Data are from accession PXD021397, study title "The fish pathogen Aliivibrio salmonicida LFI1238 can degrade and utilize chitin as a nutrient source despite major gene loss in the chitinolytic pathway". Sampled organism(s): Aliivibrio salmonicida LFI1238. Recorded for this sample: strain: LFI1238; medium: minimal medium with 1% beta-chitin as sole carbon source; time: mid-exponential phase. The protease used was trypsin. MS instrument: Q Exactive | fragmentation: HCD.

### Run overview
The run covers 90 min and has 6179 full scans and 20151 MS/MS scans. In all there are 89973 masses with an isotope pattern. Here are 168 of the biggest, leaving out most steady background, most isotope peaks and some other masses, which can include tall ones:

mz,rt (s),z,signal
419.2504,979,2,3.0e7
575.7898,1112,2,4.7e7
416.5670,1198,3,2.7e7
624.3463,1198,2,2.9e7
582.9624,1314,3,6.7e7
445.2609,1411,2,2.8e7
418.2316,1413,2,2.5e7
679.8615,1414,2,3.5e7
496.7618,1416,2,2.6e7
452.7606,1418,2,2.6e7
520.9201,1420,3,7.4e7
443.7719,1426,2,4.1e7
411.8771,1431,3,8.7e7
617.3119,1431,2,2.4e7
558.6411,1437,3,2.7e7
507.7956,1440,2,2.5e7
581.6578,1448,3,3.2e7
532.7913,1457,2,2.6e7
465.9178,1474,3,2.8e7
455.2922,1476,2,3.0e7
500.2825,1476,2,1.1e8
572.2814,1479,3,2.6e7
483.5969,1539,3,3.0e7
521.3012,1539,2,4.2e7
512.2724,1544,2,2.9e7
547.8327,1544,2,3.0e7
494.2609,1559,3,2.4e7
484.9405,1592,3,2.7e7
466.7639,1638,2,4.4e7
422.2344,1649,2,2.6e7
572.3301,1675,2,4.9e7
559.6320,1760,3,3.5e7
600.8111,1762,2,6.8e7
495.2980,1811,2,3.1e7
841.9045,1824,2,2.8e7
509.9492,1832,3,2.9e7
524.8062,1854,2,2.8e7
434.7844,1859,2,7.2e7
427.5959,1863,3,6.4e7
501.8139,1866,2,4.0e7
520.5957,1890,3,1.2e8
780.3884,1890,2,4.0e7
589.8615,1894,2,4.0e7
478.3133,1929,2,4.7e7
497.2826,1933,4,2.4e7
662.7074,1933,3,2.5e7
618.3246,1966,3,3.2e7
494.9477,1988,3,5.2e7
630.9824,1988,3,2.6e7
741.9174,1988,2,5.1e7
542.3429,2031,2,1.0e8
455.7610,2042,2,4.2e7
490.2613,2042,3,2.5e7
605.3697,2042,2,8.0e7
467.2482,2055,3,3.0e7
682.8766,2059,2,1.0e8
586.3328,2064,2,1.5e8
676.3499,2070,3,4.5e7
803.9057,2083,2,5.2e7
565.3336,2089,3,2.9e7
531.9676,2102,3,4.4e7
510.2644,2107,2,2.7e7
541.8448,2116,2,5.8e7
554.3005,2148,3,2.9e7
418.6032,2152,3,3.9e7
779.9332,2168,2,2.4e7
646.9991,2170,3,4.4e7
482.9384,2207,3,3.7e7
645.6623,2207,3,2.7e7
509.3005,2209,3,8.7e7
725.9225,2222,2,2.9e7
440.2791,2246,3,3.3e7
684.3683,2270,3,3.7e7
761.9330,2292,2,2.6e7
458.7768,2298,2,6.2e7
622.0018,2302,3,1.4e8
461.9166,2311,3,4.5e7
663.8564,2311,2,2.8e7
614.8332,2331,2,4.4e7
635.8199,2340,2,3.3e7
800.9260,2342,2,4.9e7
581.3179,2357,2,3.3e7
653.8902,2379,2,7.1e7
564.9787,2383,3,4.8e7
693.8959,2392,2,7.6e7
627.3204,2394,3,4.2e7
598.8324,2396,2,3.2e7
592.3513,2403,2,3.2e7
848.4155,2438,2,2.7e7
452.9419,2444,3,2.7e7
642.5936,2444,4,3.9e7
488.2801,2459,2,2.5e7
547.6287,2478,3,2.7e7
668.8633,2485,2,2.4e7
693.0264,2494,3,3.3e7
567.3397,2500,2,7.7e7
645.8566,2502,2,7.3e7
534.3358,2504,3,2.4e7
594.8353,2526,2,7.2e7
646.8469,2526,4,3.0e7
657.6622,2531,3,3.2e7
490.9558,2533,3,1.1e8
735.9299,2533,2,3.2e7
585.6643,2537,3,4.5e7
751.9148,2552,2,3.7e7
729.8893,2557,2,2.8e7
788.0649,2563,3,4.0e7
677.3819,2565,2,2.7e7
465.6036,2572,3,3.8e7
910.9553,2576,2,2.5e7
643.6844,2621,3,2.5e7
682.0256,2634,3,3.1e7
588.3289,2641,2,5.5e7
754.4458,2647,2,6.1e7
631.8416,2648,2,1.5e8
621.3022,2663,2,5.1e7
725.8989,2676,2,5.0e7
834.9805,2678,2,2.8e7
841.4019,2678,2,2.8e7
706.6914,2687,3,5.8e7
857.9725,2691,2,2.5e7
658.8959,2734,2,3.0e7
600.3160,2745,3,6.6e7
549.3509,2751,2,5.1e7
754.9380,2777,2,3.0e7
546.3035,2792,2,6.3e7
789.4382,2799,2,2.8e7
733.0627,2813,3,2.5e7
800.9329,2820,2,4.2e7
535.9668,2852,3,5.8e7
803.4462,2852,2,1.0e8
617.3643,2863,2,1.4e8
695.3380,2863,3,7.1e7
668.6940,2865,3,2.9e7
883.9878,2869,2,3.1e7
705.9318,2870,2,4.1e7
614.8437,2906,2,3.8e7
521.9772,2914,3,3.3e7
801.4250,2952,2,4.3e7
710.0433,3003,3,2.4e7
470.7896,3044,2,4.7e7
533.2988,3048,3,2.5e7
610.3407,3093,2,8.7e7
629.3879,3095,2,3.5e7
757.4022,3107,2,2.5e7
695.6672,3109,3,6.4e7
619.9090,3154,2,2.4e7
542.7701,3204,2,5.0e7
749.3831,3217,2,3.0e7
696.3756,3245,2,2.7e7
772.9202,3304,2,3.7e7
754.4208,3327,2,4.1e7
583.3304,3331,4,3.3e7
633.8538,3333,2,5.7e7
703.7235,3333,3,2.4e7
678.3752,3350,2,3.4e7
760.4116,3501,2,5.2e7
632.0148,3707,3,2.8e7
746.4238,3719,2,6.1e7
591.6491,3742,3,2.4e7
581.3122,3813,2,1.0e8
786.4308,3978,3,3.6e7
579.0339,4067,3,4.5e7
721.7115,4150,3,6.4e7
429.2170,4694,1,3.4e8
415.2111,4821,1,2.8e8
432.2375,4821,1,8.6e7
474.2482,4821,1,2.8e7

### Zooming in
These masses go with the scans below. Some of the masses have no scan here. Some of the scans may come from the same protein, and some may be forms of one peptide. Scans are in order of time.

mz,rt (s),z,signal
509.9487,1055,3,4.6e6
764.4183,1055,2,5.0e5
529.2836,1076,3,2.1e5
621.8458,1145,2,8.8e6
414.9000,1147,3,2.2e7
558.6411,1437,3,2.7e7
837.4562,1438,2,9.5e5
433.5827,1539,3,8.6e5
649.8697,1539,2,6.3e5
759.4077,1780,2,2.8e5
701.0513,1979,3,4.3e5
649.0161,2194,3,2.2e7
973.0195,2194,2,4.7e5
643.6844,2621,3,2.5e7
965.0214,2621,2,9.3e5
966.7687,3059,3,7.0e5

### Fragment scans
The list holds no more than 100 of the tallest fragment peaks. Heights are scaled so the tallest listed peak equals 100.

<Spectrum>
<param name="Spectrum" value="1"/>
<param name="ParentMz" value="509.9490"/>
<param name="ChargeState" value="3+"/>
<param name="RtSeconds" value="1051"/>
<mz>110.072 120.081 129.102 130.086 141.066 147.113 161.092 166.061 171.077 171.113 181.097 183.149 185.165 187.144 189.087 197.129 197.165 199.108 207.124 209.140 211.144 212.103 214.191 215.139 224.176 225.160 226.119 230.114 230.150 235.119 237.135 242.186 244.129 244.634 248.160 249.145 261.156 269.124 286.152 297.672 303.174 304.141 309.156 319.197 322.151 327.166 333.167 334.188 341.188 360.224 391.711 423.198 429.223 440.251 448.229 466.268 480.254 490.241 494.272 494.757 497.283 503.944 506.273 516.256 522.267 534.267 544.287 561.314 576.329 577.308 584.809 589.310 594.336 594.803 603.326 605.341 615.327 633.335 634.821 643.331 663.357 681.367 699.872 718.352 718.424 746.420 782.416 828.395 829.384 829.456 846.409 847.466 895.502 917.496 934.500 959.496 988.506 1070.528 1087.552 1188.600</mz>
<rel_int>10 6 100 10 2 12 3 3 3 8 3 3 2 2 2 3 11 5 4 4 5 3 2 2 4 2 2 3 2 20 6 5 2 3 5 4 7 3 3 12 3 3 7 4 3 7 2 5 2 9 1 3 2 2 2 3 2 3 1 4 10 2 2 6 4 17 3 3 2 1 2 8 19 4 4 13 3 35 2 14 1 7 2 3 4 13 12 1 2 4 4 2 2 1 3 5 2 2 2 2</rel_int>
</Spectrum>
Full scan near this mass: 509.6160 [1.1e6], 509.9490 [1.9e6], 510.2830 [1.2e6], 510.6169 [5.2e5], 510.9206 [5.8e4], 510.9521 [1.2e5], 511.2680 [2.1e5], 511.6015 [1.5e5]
Candidates: {"ERFTVLTSPHVNK": 0.99}
Peak identities:
imm. H 110.07
imm. F 120.08
y1-H2O+ 129.10
y1-NH3+ 130.09
y1+ 147.11
y2-NH3+ 244.13
y4++ 249.15
y2+ 261.16
b2-NH3+ 269.12
b2+ 286.15
y5++ 297.67
int SPH-H2O 304.14
int SPH 322.15
int PHV 334.19
y6++ 341.19
y3+ 360.22
y7++ 391.71
int TSPH 423.20
int PHVN 448.23
y4-NH3+ 480.25
y4+ 497.28
precursor-H2O+++ 503.94
a4+ 506.27
b4-H2O+ 516.26
b4+ 534.27
y5-NH3+ 577.31
b10++ 584.81
y5+ 594.34
a5+ 605.34
b5-H2O+ 615.33
b5+ 633.34
y6-H2O+ 663.36
y6+ 681.37
a6+ 718.42
b6+ 746.42
y7+ 782.42
b7-H2O+ 829.46
b7+ 847.47
y8+ 895.50
b8+ 934.50

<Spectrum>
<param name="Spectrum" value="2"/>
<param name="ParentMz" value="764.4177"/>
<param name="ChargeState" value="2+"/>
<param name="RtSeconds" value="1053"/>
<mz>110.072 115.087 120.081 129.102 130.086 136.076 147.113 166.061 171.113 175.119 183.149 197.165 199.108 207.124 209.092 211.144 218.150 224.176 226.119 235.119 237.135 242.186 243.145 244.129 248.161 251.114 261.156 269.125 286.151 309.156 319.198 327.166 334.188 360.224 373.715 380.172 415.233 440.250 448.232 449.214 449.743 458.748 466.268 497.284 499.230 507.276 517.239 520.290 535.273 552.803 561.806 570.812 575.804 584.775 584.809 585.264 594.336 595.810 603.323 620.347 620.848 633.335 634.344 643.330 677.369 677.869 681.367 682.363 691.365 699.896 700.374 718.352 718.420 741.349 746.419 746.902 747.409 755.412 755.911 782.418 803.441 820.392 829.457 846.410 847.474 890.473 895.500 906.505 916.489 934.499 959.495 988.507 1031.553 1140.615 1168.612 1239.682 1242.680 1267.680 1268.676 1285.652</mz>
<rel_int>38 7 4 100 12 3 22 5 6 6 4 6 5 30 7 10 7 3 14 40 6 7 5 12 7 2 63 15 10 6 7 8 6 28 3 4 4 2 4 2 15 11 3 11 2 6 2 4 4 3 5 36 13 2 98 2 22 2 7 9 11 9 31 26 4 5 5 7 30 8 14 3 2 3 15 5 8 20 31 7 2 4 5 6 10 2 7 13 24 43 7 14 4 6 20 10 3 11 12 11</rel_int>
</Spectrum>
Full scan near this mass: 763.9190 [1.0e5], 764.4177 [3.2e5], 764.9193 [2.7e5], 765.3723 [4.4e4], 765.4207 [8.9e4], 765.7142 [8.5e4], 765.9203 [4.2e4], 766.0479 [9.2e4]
The same neutral mass as scan 1, at another charge and at about the same time. The peaks in common include scan 1's y1+, y2+, y3+, y4+, y5+, y6+, y7+ and y8+.
Candidates: {"ERFTVLTSPHVNK": 0.99}
Peak identities:
imm. H 110.07
imm. F 120.08
y1-H2O+ 129.10
y1-NH3+ 130.09
y1+ 147.11
int PH-CO 207.12
int PH 235.12
int HV 237.14
y2-H2O+ 243.15
y2-NH3+ 244.13
y2+ 261.16
b2-NH3+ 269.13
b2+ 286.15
int PHV 334.19
y3+ 360.22
b6++ 373.72
b7-H2O++ 415.23
int PHVN 448.23
b8-H2O++ 458.75
y4+ 497.28
b9-H2O++ 507.28
b4-NH3+ 517.24
b10-H2O++ 575.80
b10++ 584.81
y5+ 594.34
b5+ 633.34
b11++ 634.34
y6+ 681.37
b12-H2O++ 682.36
b12++ 691.37
y12++ 699.90
a6+ 718.42
b6+ 746.42
precursor-H2O++ 755.41
precursor-NH3++ 755.91
y7+ 782.42
b7-H2O+ 829.46
b7+ 847.47
y8+ 895.50
a8+ 906.51
b8-H2O+ 916.49
b8+ 934.50
b9+ 1031.55
a10+ 1140.62
b10+ 1168.61
a11+ 1239.68
y11+ 1242.68
b11+ 1267.68
b11+ M+1 1268.68

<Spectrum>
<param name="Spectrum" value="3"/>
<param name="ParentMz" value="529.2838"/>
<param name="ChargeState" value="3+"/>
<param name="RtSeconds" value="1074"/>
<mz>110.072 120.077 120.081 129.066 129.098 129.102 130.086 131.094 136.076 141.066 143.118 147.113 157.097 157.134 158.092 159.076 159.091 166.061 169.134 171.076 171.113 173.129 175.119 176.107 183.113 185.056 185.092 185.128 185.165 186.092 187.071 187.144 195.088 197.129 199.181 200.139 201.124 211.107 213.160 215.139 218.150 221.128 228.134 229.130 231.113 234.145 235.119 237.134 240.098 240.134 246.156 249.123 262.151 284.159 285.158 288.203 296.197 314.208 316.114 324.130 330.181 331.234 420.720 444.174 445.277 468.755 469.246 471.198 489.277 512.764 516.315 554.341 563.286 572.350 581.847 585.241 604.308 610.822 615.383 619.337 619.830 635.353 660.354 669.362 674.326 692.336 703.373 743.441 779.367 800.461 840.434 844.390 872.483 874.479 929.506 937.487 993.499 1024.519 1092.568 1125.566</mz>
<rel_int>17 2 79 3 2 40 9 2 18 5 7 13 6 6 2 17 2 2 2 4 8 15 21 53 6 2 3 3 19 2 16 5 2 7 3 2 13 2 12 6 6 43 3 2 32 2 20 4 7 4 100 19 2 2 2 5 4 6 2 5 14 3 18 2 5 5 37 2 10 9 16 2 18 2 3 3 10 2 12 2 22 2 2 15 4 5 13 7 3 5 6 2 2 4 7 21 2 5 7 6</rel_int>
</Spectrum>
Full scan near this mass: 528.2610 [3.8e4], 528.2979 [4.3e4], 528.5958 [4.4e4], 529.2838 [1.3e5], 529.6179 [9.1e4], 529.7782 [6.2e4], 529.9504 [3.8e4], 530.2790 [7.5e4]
Candidates: {"FTVLTSPHVN[Deamidated]KDAR": 0.99}
Peak identities:
imm. H 110.07
imm. F 120.08
int SP-CO 157.10
y1-NH3+ 158.09
int DA-CO 159.08
int TV-CO 173.13
y1+ 175.12
int TV-H2O 183.11
int SP 185.09
int VL-CO 185.17
int DA 187.07
int LT-CO 187.14
int LT-H2O 197.13
int TV 201.12
int VL 213.16
int LT 215.14
a2+ 221.13
y2-NH3+ 229.13
b2-H2O+ 231.11
int PH 235.12
int HV 237.13
y2+ 246.16
b2+ 249.12
int TVL-H2O 296.20
int TVL 314.21
b3-H2O+ 330.18
y7++ 420.72
y8++ 469.25
y4+ 489.28
y9++ 512.76
y10++ 563.29
y5+ 604.31
y11-H2O++ 610.82
y11++ 619.83
y12-H2O++ 660.35
y12++ 669.36
int PHVN[Deamidated]KD 692.34
y6+ 703.37
y7+ 840.43
y8+ 937.49
y9+ 1024.52
y10+ 1125.57

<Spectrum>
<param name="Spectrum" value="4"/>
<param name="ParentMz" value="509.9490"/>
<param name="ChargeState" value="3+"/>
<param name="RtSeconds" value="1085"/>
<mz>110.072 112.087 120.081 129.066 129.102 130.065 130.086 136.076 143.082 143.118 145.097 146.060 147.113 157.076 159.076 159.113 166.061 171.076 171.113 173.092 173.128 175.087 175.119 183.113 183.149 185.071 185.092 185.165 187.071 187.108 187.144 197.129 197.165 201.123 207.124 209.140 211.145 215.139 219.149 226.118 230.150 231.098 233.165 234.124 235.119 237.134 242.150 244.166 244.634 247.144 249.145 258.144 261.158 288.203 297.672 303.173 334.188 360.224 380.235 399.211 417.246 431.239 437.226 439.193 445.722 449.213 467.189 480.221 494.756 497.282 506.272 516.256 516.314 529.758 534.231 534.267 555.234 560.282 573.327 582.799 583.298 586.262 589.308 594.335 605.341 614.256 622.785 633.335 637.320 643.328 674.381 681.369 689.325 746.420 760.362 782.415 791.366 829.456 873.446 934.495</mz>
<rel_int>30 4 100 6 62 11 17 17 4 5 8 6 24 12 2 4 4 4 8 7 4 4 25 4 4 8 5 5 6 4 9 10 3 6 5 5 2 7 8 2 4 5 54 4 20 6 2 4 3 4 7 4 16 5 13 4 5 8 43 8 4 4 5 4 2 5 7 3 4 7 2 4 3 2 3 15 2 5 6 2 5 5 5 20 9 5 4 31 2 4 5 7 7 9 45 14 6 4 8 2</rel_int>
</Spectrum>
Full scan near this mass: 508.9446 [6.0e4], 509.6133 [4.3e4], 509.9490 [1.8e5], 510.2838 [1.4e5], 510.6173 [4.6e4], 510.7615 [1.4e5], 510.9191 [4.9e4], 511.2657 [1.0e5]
Same precursor as scan 1. Shared peaks include scan 1's y2+, y3+, y4+, y4++, y5+, y5++, y6+ and y7+.
Candidates: {"ERFTVLTSPHVNK": 0.99}
Peak identities:
imm. H 110.07
imm. R-NH3 112.09
imm. F 120.08
y1-H2O+ 129.10
y1-NH3+ 130.09
y1+ 147.11
y4++ 249.15
y2+ 261.16
y5++ 297.67
int PHV 334.19
y3+ 360.22
y4+ 497.28
a4+ 506.27
b4-H2O+ 516.26
b4+ 534.27
y5+ 594.34
a5+ 605.34
b5+ 633.34
y6+ 681.37
b6+ 746.42
y7+ 782.42
b7-H2O+ 829.46
b8+ 934.50
Probably mixed in: FLAEEHFK (2+, m/z 510.76): y3+ 431.24, y4+ 560.28, y5+ 689.33, y6+ 760.36, y7+ 873.45

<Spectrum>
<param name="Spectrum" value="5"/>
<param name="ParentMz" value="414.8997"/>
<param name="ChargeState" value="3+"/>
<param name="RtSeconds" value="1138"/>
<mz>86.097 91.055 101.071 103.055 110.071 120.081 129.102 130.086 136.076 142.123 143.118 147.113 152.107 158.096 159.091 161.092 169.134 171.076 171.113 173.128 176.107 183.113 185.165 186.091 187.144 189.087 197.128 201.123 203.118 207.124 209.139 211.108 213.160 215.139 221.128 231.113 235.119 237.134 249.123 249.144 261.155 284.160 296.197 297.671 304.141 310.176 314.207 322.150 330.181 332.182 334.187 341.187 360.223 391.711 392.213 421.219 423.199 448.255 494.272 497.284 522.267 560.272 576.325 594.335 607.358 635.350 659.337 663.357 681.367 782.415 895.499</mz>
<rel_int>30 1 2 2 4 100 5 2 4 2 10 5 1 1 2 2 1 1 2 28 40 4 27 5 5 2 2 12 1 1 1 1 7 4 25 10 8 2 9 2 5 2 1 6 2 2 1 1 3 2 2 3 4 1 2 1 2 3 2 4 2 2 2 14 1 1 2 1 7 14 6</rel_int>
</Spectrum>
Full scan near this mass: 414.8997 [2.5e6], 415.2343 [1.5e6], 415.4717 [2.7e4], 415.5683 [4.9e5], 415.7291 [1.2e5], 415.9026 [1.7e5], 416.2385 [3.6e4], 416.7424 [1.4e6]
Relative to scan 2, the neutral mass is about 285.14 Da lighter. Shared peaks include that scan's y1+, y2+, y3+, y4+, y5+, y6+, y7+ and y8+.
Candidates: {"FTVLTSPHVNK": 0.99}
Peak identities:
imm. L/I 86.10
imm. H 110.07
imm. F 120.08
y1-H2O+ 129.10
y1-NH3+ 130.09
y1+ 147.11
int TS-CO 161.09
int TS-H2O 171.08
int TV-CO 173.13
int TV-H2O 183.11
int VL-CO 185.17
int LT-CO 187.14
int TS 189.09
int LT-H2O 197.13
int TV 201.12
int PH-CO 207.12
int HV-CO 209.14
int VL 213.16
int LT 215.14
a2+ 221.13
b2-H2O+ 231.11
int PH 235.12
int HV 237.13
b2+ 249.12
y4++ 249.14
y2+ 261.16
int TVL-H2O 296.20
y5++ 297.67
int SPH-H2O 304.14
int TVL 314.21
int SPH 322.15
b3-H2O+ 330.18
y6-H2O++ 332.18
int PHV 334.19
y6++ 341.19
y3+ 360.22
y7++ 391.71
int SPHV 421.22
int TSPH 423.20
y8++ 448.26
y4+ 497.28
y5+ 594.34
y6-H2O+ 663.36
y6+ 681.37
y7+ 782.42
y8+ 895.50

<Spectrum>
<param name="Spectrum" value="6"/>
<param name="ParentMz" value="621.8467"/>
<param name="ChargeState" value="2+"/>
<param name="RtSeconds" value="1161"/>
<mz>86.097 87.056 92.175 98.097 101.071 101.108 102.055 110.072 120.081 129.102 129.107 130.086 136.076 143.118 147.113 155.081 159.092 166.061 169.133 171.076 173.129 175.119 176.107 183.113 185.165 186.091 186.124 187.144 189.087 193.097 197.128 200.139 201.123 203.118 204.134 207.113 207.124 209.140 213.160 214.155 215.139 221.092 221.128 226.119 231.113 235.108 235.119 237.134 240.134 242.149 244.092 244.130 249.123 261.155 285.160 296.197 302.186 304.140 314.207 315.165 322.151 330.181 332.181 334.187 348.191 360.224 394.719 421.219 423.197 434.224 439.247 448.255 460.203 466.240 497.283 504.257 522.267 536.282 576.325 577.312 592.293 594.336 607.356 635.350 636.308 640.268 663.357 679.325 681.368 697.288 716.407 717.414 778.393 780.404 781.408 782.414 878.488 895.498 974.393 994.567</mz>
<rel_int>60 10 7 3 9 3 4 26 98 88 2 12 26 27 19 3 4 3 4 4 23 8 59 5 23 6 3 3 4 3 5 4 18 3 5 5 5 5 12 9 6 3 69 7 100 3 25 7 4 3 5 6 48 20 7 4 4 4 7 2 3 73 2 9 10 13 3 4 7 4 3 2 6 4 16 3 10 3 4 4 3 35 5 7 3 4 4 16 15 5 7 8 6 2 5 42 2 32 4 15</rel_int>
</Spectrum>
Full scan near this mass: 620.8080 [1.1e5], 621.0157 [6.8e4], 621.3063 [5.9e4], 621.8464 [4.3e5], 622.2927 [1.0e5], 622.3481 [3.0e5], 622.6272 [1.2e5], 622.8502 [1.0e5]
The same neutral mass as scan 5, in a different charge state and at about the same time. Recurring here: that scan's y2+, y3+, y4+, y5+, y6+, y7+, y8+ and y8++.
Candidates: {"FTVLTSPHVNK": 0.99}
Peak identities:
imm. L/I 86.10
imm. N 87.06
imm. K 101.11
imm. H 110.07
imm. F 120.08
y1-H2O+ 129.10
y1-NH3+ 130.09
y1+ 147.11
int TS-H2O 171.08
int TV-CO 173.13
int TV-H2O 183.11
int VL-CO 185.17
int LT-CO 187.14
int TS 189.09
int LT-H2O 197.13
int TV 201.12
int PH-CO 207.12
int HV-CO 209.14
int VL 213.16
int LT 215.14
a2+ 221.13
b2-H2O+ 231.11
int PH 235.12
int HV 237.13
y2-NH3+ 244.13
b2+ 249.12
y2+ 261.16
int TVL-H2O 296.20
int SPH-H2O 304.14
int TVL 314.21
int SPH 322.15
b3-H2O+ 330.18
y6-H2O++ 332.18
int PHV 334.19
b3+ 348.19
y3+ 360.22
int SPHV 421.22
int TSPH 423.20
y8-H2O++ 439.25
y8++ 448.26
y4+ 497.28
y5-NH3+ 577.31
y5+ 594.34
y6-H2O+ 663.36
y6+ 681.37
y7+ 782.41
y8+ 895.50
y9+ 994.57

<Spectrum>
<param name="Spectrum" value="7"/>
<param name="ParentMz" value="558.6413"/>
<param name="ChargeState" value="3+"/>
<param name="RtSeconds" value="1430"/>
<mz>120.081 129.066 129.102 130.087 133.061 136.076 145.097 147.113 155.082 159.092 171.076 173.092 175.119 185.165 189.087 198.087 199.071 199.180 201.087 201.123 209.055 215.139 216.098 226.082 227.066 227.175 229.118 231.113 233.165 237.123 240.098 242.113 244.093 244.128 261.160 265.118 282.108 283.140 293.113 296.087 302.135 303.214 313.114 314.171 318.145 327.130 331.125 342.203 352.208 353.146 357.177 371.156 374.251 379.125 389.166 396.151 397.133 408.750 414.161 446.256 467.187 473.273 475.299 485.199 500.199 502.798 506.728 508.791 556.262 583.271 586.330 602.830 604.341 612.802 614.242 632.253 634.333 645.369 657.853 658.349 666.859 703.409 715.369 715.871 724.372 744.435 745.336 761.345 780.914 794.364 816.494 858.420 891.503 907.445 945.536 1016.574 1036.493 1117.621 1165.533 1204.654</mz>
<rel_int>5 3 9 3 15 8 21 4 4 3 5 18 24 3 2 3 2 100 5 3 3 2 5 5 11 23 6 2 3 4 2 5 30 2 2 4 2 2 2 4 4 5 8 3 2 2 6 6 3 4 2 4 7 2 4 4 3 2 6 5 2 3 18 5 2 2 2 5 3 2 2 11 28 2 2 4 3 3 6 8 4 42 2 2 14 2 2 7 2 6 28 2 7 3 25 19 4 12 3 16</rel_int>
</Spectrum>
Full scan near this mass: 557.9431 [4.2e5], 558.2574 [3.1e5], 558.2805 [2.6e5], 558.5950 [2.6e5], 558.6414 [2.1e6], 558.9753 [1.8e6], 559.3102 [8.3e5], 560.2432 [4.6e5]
Candidates: {"LIDQSTAEIVETAKR": 0.99}
Peak identities:
int ST-H2O 171.08
y1+ 175.12
int ST 189.09
int QS-H2O 198.09
a2+ 199.18
int AE 201.09
int ID-CO 201.12
int QS 216.10
b2+ 227.18
int ID 229.12
int DQ 244.09
int TAE 302.14
y2+ 303.21
int DQS-H2O 313.11
int AEI 314.17
int DQS 331.13
b3+ 342.20
y6++ 352.21
int IDQ 357.18
y3+ 374.25
int STAE 389.17
y7++ 408.75
y8++ 473.27
y4+ 475.30
y9++ 508.79
y5-H2O+ 586.33
y11++ 602.83
y5+ 604.34
y12-H2O++ 657.85
y12-H2O++ M+1 658.35
y12++ 666.86
y6+ 703.41
y13-H2O++ 715.37
y13-H2O++ M+1 715.87
y13++ 724.37
y14++ 780.91
y7+ 816.49
b8+ 858.42
y8+ 945.54
y9+ 1016.57
y10+ 1117.62
y11+ 1204.65
Probably mixed in: TAATYEEIC[Carbamidomethyl]AEMKR (3+, m/z 558.26): b2+ 173.09, b3+ 244.13, y5+ 634.33, y6+ 794.36, y7+ 907.45, y8+ 1036.49, y9+ 1165.53

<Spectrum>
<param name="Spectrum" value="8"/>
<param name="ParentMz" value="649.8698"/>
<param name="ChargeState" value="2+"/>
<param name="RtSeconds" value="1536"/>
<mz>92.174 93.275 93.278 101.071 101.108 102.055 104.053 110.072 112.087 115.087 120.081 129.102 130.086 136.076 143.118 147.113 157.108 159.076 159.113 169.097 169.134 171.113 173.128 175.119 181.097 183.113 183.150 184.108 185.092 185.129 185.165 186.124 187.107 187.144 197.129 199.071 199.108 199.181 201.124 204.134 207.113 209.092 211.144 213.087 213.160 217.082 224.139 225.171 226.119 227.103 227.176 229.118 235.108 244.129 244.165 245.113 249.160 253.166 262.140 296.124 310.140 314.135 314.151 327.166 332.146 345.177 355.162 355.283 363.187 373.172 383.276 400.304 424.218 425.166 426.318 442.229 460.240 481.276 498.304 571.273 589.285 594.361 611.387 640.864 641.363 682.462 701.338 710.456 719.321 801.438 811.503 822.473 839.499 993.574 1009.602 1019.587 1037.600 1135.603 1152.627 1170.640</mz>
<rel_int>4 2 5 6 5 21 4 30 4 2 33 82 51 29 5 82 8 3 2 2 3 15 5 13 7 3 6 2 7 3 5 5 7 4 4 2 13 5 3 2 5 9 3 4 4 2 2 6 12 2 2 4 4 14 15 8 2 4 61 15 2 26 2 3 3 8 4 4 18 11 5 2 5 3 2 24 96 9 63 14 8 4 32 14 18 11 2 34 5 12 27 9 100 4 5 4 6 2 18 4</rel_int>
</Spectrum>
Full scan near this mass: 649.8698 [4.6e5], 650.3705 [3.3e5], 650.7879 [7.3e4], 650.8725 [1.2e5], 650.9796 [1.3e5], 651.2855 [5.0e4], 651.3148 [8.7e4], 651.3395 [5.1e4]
Candidates: {"RLIDIVEPTDK": 0.99}
Peak identities:
imm. K 101.11
imm. E 102.06
imm. R-NH3 112.09
y1-H2O+ 129.10
y1-NH3+ 130.09
y1+ 147.11
int PT-CO 171.11
int PT-H2O 181.10
int IV-CO 185.17
int TD-H2O 199.07
int PT 199.11
int LI-CO 199.18
int ID-CO 201.12
int EP-H2O 209.09
int IV 213.16
int TD 217.08
int EP 227.10
int LI 227.18
int ID 229.12
y2-H2O+ 244.13
y2-NH3+ 245.11
b2-NH3+ 253.17
y2+ 262.14
int PTD-H2O 296.12
int PTD 314.14
y3-H2O+ 345.18
a3+ 355.28
y3+ 363.19
b3+ 383.28
y4-H2O+ 442.23
y4+ 460.24
b4-NH3+ 481.28
b4+ 498.30
y5-H2O+ 571.27
y5+ 589.29
b5-NH3+ 594.36
b5+ 611.39
precursor-H2O++ 640.86
precursor-H2O++ M+1 641.36
a6+ 682.46
b6+ 710.46
y7+ 801.44
a7+ 811.50
b7-NH3+ 822.47
b7+ 839.50
a9+ 1009.60
b9-H2O+ 1019.59
b9+ 1037.60
b10-NH3+ 1135.60
b10+ 1152.63

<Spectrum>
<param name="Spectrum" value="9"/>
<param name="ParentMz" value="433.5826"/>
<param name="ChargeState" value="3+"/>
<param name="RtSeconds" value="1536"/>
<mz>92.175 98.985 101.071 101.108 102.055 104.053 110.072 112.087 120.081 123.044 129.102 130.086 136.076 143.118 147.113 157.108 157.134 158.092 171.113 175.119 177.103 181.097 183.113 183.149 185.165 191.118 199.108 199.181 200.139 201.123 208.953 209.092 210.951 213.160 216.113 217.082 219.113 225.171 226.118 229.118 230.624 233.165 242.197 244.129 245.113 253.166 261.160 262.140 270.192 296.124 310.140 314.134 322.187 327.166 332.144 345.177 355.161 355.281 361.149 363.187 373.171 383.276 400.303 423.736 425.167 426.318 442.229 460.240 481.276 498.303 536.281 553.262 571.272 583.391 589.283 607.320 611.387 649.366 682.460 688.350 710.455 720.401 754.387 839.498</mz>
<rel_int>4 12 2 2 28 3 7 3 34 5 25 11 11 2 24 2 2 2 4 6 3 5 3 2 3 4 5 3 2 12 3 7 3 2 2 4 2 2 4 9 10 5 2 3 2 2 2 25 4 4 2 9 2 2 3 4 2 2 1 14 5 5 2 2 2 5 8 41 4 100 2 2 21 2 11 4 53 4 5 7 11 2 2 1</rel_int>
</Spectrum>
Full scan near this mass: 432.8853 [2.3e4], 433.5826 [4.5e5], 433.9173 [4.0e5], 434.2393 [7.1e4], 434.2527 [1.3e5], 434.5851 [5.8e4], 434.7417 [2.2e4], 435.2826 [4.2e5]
Same neutral mass as scan 8, in a different charge state and at about the same time. Shared peaks include that scan's b5+, b6+, b7+, y1+, y2+, y3+, y4+ and y5+.
Candidates: {"RLIDIVEPTDK": 0.99}
Peak identities:
imm. K 101.11
imm. E 102.06
imm. R-NH3 112.09
y1-H2O+ 129.10
y1-NH3+ 130.09
y1+ 147.11
int PT-CO 171.11
int PT-H2O 181.10
int IV-CO 185.17
int PT 199.11
int ID-CO 201.12
int IV 213.16
int TD 217.08
int ID 229.12
y4++ 230.62
a2+ 242.20
y2-H2O+ 244.13
y2-NH3+ 245.11
b2-NH3+ 253.17
y2+ 262.14
b2+ 270.19
int PTD-H2O 296.12
int PTD 314.13
y3-H2O+ 345.18
a3+ 355.28
y3+ 363.19
b3+ 383.28
y4-H2O+ 442.23
y4+ 460.24
b4-NH3+ 481.28
b4+ 498.30
y5-H2O+ 571.27
a5+ 583.39
y5+ 589.28
b5+ 611.39
a6+ 682.46
y6+ 688.35
b6+ 710.46
b7+ 839.50

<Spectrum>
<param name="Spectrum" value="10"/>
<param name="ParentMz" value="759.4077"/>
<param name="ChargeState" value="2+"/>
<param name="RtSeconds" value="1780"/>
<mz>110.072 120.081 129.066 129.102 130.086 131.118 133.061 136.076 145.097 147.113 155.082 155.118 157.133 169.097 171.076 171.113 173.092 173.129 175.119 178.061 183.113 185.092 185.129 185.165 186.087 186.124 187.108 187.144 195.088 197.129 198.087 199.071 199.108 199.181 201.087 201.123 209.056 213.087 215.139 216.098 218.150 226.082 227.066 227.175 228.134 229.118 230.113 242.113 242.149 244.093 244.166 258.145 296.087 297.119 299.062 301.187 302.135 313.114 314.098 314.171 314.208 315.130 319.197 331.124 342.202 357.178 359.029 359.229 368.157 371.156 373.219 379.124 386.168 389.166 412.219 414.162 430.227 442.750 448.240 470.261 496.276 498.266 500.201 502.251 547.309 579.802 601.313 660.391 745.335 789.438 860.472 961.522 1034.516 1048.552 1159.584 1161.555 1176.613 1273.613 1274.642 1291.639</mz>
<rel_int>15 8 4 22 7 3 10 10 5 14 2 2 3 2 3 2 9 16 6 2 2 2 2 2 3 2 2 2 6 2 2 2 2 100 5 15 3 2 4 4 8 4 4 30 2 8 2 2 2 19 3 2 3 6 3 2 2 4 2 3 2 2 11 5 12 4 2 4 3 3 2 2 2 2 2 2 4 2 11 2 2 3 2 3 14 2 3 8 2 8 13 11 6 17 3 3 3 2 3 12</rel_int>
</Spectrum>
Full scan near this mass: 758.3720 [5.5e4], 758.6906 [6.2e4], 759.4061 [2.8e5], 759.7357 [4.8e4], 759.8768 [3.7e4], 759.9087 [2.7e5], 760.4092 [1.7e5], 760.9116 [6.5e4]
Compared with scan 7, the neutral mass is about 156.10 Da lighter. The peaks in common include scan 7's b2+ and b3+. Shifted by that mass: scan 7's y2+ to 147.11 (y1+ here), y3+ to 218.15 (y2+ here), y4+ to 319.20 (y3+ here), y5+ to 448.24 (y4+ here), y6+ to 547.31 (y5+ here).
Candidates: {"LIDQSTAEIVETAK": 0.99}
Peak identities:
y1-H2O+ 129.10
y1-NH3+ 130.09
int TA-CO 145.10
y1+ 147.11
int TA-H2O 155.08
int TA 173.09
int QS-H2O 198.09
a2+ 199.18
int AE 201.09
y2-NH3+ 201.12
int QS 216.10
y2+ 218.15
b2+ 227.18
int ID 229.12
int DQ 244.09
y3-H2O+ 301.19
int TAE 302.14
int DQS-H2O 313.11
int AEI 314.17
a3+ 314.21
y3+ 319.20
int DQS 331.12
b3+ 342.20
int IDQ 357.18
int STAE 389.17
y4-H2O+ 430.23
y4+ 448.24
b4+ 470.26
y5+ 547.31
y11-H2O++ 579.80
y6+ 660.39
y7+ 789.44
y8+ 860.47
y9+ 961.52
y10+ 1048.55
y11-NH3+ 1159.58
y11+ 1176.61
y12+ 1291.64

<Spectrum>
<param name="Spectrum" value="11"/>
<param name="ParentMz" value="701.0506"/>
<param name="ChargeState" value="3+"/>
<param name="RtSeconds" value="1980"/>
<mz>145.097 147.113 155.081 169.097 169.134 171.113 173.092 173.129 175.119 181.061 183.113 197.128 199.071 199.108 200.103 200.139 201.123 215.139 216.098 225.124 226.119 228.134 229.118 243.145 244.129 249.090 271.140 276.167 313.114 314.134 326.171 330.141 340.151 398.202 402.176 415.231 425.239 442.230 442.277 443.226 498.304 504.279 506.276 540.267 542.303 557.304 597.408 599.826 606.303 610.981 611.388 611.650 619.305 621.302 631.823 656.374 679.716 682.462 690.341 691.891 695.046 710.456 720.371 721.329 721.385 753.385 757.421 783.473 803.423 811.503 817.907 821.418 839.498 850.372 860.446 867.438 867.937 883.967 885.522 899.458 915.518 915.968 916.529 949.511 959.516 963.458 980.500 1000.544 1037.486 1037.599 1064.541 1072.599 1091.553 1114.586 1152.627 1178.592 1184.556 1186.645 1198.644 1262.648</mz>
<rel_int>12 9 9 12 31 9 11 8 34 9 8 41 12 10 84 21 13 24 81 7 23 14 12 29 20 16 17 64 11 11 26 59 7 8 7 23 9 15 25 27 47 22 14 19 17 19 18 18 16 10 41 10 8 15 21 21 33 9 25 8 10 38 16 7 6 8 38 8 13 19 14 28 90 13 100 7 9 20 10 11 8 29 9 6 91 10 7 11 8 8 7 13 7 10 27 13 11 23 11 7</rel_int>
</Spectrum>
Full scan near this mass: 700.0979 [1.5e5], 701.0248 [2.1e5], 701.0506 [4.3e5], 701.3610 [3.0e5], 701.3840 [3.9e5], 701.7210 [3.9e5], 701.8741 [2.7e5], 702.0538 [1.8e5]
Relative to scan 9, the neutral mass is about 802.40 Da heavier. Recurring here: that scan's b4+, b5+, b6+ and b7+. Moved by the same mass, divided by the ion's charge: that scan's y1+ to 949.51 (y8+ here), y2+ to 1064.54 (y9+ here), y4+ to 1262.65 (y11+ here), y4++ to 631.82 (y11++ here).
Candidates: {"RLIDIVEPTDKTVDALM[Oxidation]R": 0.99}
Peak identities:
y1+ 175.12
int PTD 314.13
int VEP 326.17
int PTDK 442.23
y4-CH4SO+ 442.28
b4+ 498.30
y4+ 506.28
y5-CH4SO+ 557.30
y11-CH4SO++ 599.83
b5+ 611.39
y5+ 621.30
y11++ 631.82
y6-CH4SO+ 656.37
precursor-CH4SO+++ 679.72
a6+ 682.46
precursor-H2O+++ 695.05
b6+ 710.46
y6+ 720.37
y7-CH4SO+ 757.42
a7+ 811.50
y7+ 821.42
b7+ 839.50
y8+ 949.51
y9-CH4SO+ 1000.54
b9+ 1037.60
y9+ 1064.54
b10+ 1152.63
y11-CH4SO+ 1198.64
y11+ 1262.65
Probably mixed in: SQNIVGIADIDTR (2+, m/z 701.37): b2+ 216.10, y2+ 276.17, b3+ 330.14, b4+ 443.23, y4+ 504.28, y5+ 619.31, y6+ 690.34, y7+ 803.42, y8+ 860.45, y9+ 959.52, y10+ 1072.60, y11+ 1186.65

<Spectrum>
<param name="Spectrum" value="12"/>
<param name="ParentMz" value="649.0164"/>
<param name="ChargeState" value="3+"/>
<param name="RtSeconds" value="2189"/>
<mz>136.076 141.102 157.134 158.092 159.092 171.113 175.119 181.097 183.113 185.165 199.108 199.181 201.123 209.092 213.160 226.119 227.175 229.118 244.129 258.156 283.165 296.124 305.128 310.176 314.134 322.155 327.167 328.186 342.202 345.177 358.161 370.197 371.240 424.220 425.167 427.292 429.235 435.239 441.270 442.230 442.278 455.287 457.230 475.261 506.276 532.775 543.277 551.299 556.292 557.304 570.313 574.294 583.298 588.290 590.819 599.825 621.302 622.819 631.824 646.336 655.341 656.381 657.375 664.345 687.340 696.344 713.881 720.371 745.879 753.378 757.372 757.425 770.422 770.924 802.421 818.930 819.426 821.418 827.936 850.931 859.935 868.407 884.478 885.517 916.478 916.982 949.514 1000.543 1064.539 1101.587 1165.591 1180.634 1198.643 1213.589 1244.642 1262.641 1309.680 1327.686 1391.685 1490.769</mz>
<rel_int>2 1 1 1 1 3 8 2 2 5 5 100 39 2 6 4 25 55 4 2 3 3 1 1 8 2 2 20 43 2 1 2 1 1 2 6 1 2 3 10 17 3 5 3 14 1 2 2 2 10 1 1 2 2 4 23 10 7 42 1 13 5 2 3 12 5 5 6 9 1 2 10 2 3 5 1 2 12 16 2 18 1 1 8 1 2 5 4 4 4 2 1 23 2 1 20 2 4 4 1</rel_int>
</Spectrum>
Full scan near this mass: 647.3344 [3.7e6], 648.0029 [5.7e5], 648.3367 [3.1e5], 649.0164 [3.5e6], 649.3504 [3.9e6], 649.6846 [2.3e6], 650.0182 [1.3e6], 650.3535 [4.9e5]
Compared with scan 11, the neutral mass is about 156.10 Da lighter. Recurring here: that scan's y4+, y5+, y6+, y7+, y8+, y9+, y11+ and y11++. Shifted by that mass: scan 11's b4+ to 342.20 (b3+ here), b5+ to 455.29 (b4+ here).
Candidates: {"LIDIVEPTDKTVDALM[Oxidation]R": 0.99}
Peak identities:
y1-NH3+ 158.09
int PT-CO 171.11
y1+ 175.12
int PT-H2O 181.10
int TV-H2O 183.11
int IV-CO 185.17
int PT 199.11
a2+ 199.18
int TV 201.12
int IV 213.16
b2+ 227.18
int ID 229.12
int DK 244.13
y2-CH4SO+ 258.16
int PTD-H2O 296.12
y2-NH3+ 305.13
int PTD 314.13
y2+ 322.16
int TDK-H2O 327.17
int DIV 328.19
b3+ 342.20
int TDK 345.18
y3-CH4SO+ 371.24
a4+ 427.29
y3+ 435.24
int IDIV 441.27
int PTDK 442.23
y4-CH4SO+ 442.28
b4+ 455.29
int DIVE 457.23
y8++ 475.26
y4+ 506.28
y9++ 532.78
int PTDKT 543.28
y10-CH4SO++ 551.30
y5-CH4SO+ 557.30
y10-H2O++ 574.29
y10++ 583.30
y11-CH4SO++ 599.83
y5+ 621.30
y11-H2O++ 622.82
y11++ 631.82
y12-CH4SO++ 664.35
y12-H2O++ 687.34
y12++ 696.34
y13-CH4SO++ 713.88
y6+ 720.37
y13++ 745.88
y7-CH4SO+ 757.43
y14-CH4SO++ 770.42
y14-CH4SO++ M+1 770.92
y14++ 802.42
y7+ 821.42
y15-CH4SO++ 827.94
y15-H2O++ 850.93
y15++ 859.94
y16-CH4SO++ 884.48
y8-CH4SO+ 885.52
y16++ 916.48
y16++ M+1 916.98
y8+ 949.51
y9-CH4SO+ 1000.54
y9+ 1064.54
y10-CH4SO+ 1101.59
y10+ 1165.59
y11-CH4SO+ 1198.64
y11-H2O+ 1244.64
y11+ 1262.64
y12-CH4SO+ 1327.69
y12+ 1391.69

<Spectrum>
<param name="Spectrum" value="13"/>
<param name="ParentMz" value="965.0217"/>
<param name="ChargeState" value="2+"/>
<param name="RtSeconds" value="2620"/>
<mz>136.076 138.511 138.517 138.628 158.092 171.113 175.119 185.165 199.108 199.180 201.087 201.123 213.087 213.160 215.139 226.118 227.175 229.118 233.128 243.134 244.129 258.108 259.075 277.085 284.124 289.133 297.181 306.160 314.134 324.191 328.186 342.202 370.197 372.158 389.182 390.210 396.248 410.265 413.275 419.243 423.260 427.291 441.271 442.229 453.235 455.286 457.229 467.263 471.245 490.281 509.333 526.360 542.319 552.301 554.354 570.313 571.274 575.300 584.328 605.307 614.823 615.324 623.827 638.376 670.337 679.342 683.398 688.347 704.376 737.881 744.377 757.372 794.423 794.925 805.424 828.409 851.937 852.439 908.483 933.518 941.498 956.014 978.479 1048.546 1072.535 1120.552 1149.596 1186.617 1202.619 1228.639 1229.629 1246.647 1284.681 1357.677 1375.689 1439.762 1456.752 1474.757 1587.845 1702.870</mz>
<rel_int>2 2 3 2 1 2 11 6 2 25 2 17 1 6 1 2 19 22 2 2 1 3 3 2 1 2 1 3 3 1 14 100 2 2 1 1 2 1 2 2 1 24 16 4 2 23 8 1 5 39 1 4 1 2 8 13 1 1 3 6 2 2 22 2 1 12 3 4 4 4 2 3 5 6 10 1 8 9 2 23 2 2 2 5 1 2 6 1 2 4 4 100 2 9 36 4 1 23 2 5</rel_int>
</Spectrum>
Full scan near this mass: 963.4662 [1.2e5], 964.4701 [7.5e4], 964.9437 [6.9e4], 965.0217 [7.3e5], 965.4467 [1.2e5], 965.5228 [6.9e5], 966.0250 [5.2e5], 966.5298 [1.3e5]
Against scan 12, the neutral mass is about 16.00 Da lighter. Shared peaks include scan 12's b2+, b3+, b4+ and y1+. Shifted by that mass: scan 12's y2+ to 306.16, y3+ to 419.24, y4+ to 490.28, y5+ to 605.31, y6+ to 704.38.
Candidates: {"LIDIVEPTDKTVDALMR": 0.99}
Peak identities:
y1-NH3+ 158.09
int PT-CO 171.11
y1+ 175.12
int IV-CO 185.17
int PT 199.11
a2+ 199.18
int TV 201.12
int IV 213.16
b2+ 227.18
int ID 229.12
int DK 244.13
y2-NH3+ 289.13
y2+ 306.16
int PTD 314.13
b3-H2O+ 324.19
int DIV 328.19
b3+ 342.20
y3+ 419.24
a4+ 427.29
int IDIV 441.27
int PTDK 442.23
b4+ 455.29
int DIVE 457.23
y8++ 467.26
y4+ 490.28
a5+ 526.36
b5+ 554.35
y10++ 575.30
y5+ 605.31
y11-H2O++ 614.82
y11-H2O++ M+1 615.32
y11++ 623.83
y12-H2O++ 679.34
b6+ 683.40
y12++ 688.35
y6+ 704.38
y13++ 737.88
y14++ 794.42
y14++ M+1 794.93
y7+ 805.42
y15++ 851.94
y15++ M+1 852.44
y16++ 908.48
y8+ 933.52
precursor-H2O++ 956.01
y9+ 1048.55
y10+ 1149.60
y11-H2O+ 1228.64
y11-NH3+ 1229.63
y11+ 1246.65
y12-H2O+ 1357.68
y12+ 1375.69
b13+ 1439.76
y13-H2O+ 1456.75
y13+ 1474.76
y14+ 1587.85
y15+ 1702.87

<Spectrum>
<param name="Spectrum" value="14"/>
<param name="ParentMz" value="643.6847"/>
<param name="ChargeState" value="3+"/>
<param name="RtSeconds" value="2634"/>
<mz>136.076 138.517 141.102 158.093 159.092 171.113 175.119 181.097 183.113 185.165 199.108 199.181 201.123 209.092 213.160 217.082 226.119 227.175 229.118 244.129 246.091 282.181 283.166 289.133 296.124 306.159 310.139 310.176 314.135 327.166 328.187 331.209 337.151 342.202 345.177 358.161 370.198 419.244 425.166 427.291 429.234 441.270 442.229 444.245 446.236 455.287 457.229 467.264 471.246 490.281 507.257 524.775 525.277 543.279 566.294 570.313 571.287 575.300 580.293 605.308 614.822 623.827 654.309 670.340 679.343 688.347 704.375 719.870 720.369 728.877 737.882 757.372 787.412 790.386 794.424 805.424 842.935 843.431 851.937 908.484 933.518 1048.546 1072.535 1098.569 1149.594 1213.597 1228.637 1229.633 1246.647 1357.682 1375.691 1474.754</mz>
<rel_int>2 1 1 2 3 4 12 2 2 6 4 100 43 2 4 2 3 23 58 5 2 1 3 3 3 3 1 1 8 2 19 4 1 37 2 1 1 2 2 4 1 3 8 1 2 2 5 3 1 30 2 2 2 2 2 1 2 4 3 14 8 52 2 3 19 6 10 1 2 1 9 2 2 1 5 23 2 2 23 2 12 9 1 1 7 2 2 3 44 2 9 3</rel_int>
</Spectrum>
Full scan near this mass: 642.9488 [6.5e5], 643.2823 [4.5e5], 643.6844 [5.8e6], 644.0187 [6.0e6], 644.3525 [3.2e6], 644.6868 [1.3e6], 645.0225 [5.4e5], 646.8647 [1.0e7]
Same neutral mass as scan 13, in a different charge state and at about the same time. Recurring here: scan 13's y11++, y12+, y12++, y13+, y13++, y14++, y15++ and y16++.
Candidates: {"LIDIVEPTDKTVDALMR": 0.99}
Peak identities:
y1-NH3+ 158.09
int PT-CO 171.11
y1+ 175.12
int PT-H2O 181.10
int TV-H2O 183.11
int IV-CO 185.17
int PT 199.11
a2+ 199.18
int TV 201.12
int IV 213.16
int TD 217.08
b2+ 227.18
int ID 229.12
int DK 244.13
y2-NH3+ 289.13
int PTD-H2O 296.12
y2+ 306.16
int PTD 314.14
int TDK-H2O 327.17
int DIV 328.19
b3+ 342.20
int TDK 345.18
y3+ 419.24
a4+ 427.29
int IDIV 441.27
int PTDK 442.23
int DKTV 444.25
b4+ 455.29
int DIVE 457.23
y8++ 467.26
y4+ 490.28
y9++ 524.78
y9++ M+1 525.28
int PTDKT 543.28
y10-H2O++ 566.29
y10++ 575.30
y5+ 605.31
y11-H2O++ 614.82
y11++ 623.83
y12-H2O++ 679.34
y12++ 688.35
y6+ 704.38
y13-H2O++ 728.88
y13++ 737.88
y7-H2O+ 787.41
y14++ 794.42
y7+ 805.42
y15-H2O++ 842.94
y15-NH3++ 843.43
y15++ 851.94
y16++ 908.48
y8+ 933.52
y9+ 1048.55
y10+ 1149.59
y11-H2O+ 1228.64
y11-H2O+ M+1 1229.63
y11+ 1246.65
y12-H2O+ 1357.68
y12+ 1375.69
y13+ 1474.75

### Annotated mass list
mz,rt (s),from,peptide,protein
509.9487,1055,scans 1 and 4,ERFTVLTSPHVNK,rpsJ
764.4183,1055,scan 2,ERFTVLTSPHVNK,rpsJ
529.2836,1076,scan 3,FTVLTSPHVN[Deamidated]KDAR,rpsJ
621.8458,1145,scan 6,FTVLTSPHVNK,rpsJ
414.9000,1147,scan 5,FTVLTSPHVNK,rpsJ
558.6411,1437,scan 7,LIDQSTAEIVETAKR,rpsJ
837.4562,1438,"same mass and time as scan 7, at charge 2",LIDQSTAEIVETAKR,rpsJ
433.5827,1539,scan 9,RLIDIVEPTDK,rpsJ
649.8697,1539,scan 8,RLIDIVEPTDK,rpsJ
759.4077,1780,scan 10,LIDQSTAEIVETAK,rpsJ
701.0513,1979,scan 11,RLIDIVEPTDKTVDALM[Oxidation]R,rpsJ
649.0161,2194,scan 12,LIDIVEPTDKTVDALM[Oxidation]R,rpsJ
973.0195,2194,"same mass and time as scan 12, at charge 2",LIDIVEPTDKTVDALM[Oxidation]R,rpsJ
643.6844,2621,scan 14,LIDIVEPTDKTVDALMR,rpsJ
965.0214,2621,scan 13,LIDIVEPTDKTVDALMR,rpsJ
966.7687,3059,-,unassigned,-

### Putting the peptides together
- Scans 1, 2, 3, 4, 5, 6, 7, 8, 9, 10, 11, 12, 13 and 14: 8 peptides of Small ribosomal subunit protein uS10 (rpsJ, B6EPS4). These scans cover residues 17-31, 47-62 and 72-89 of its 103 residues.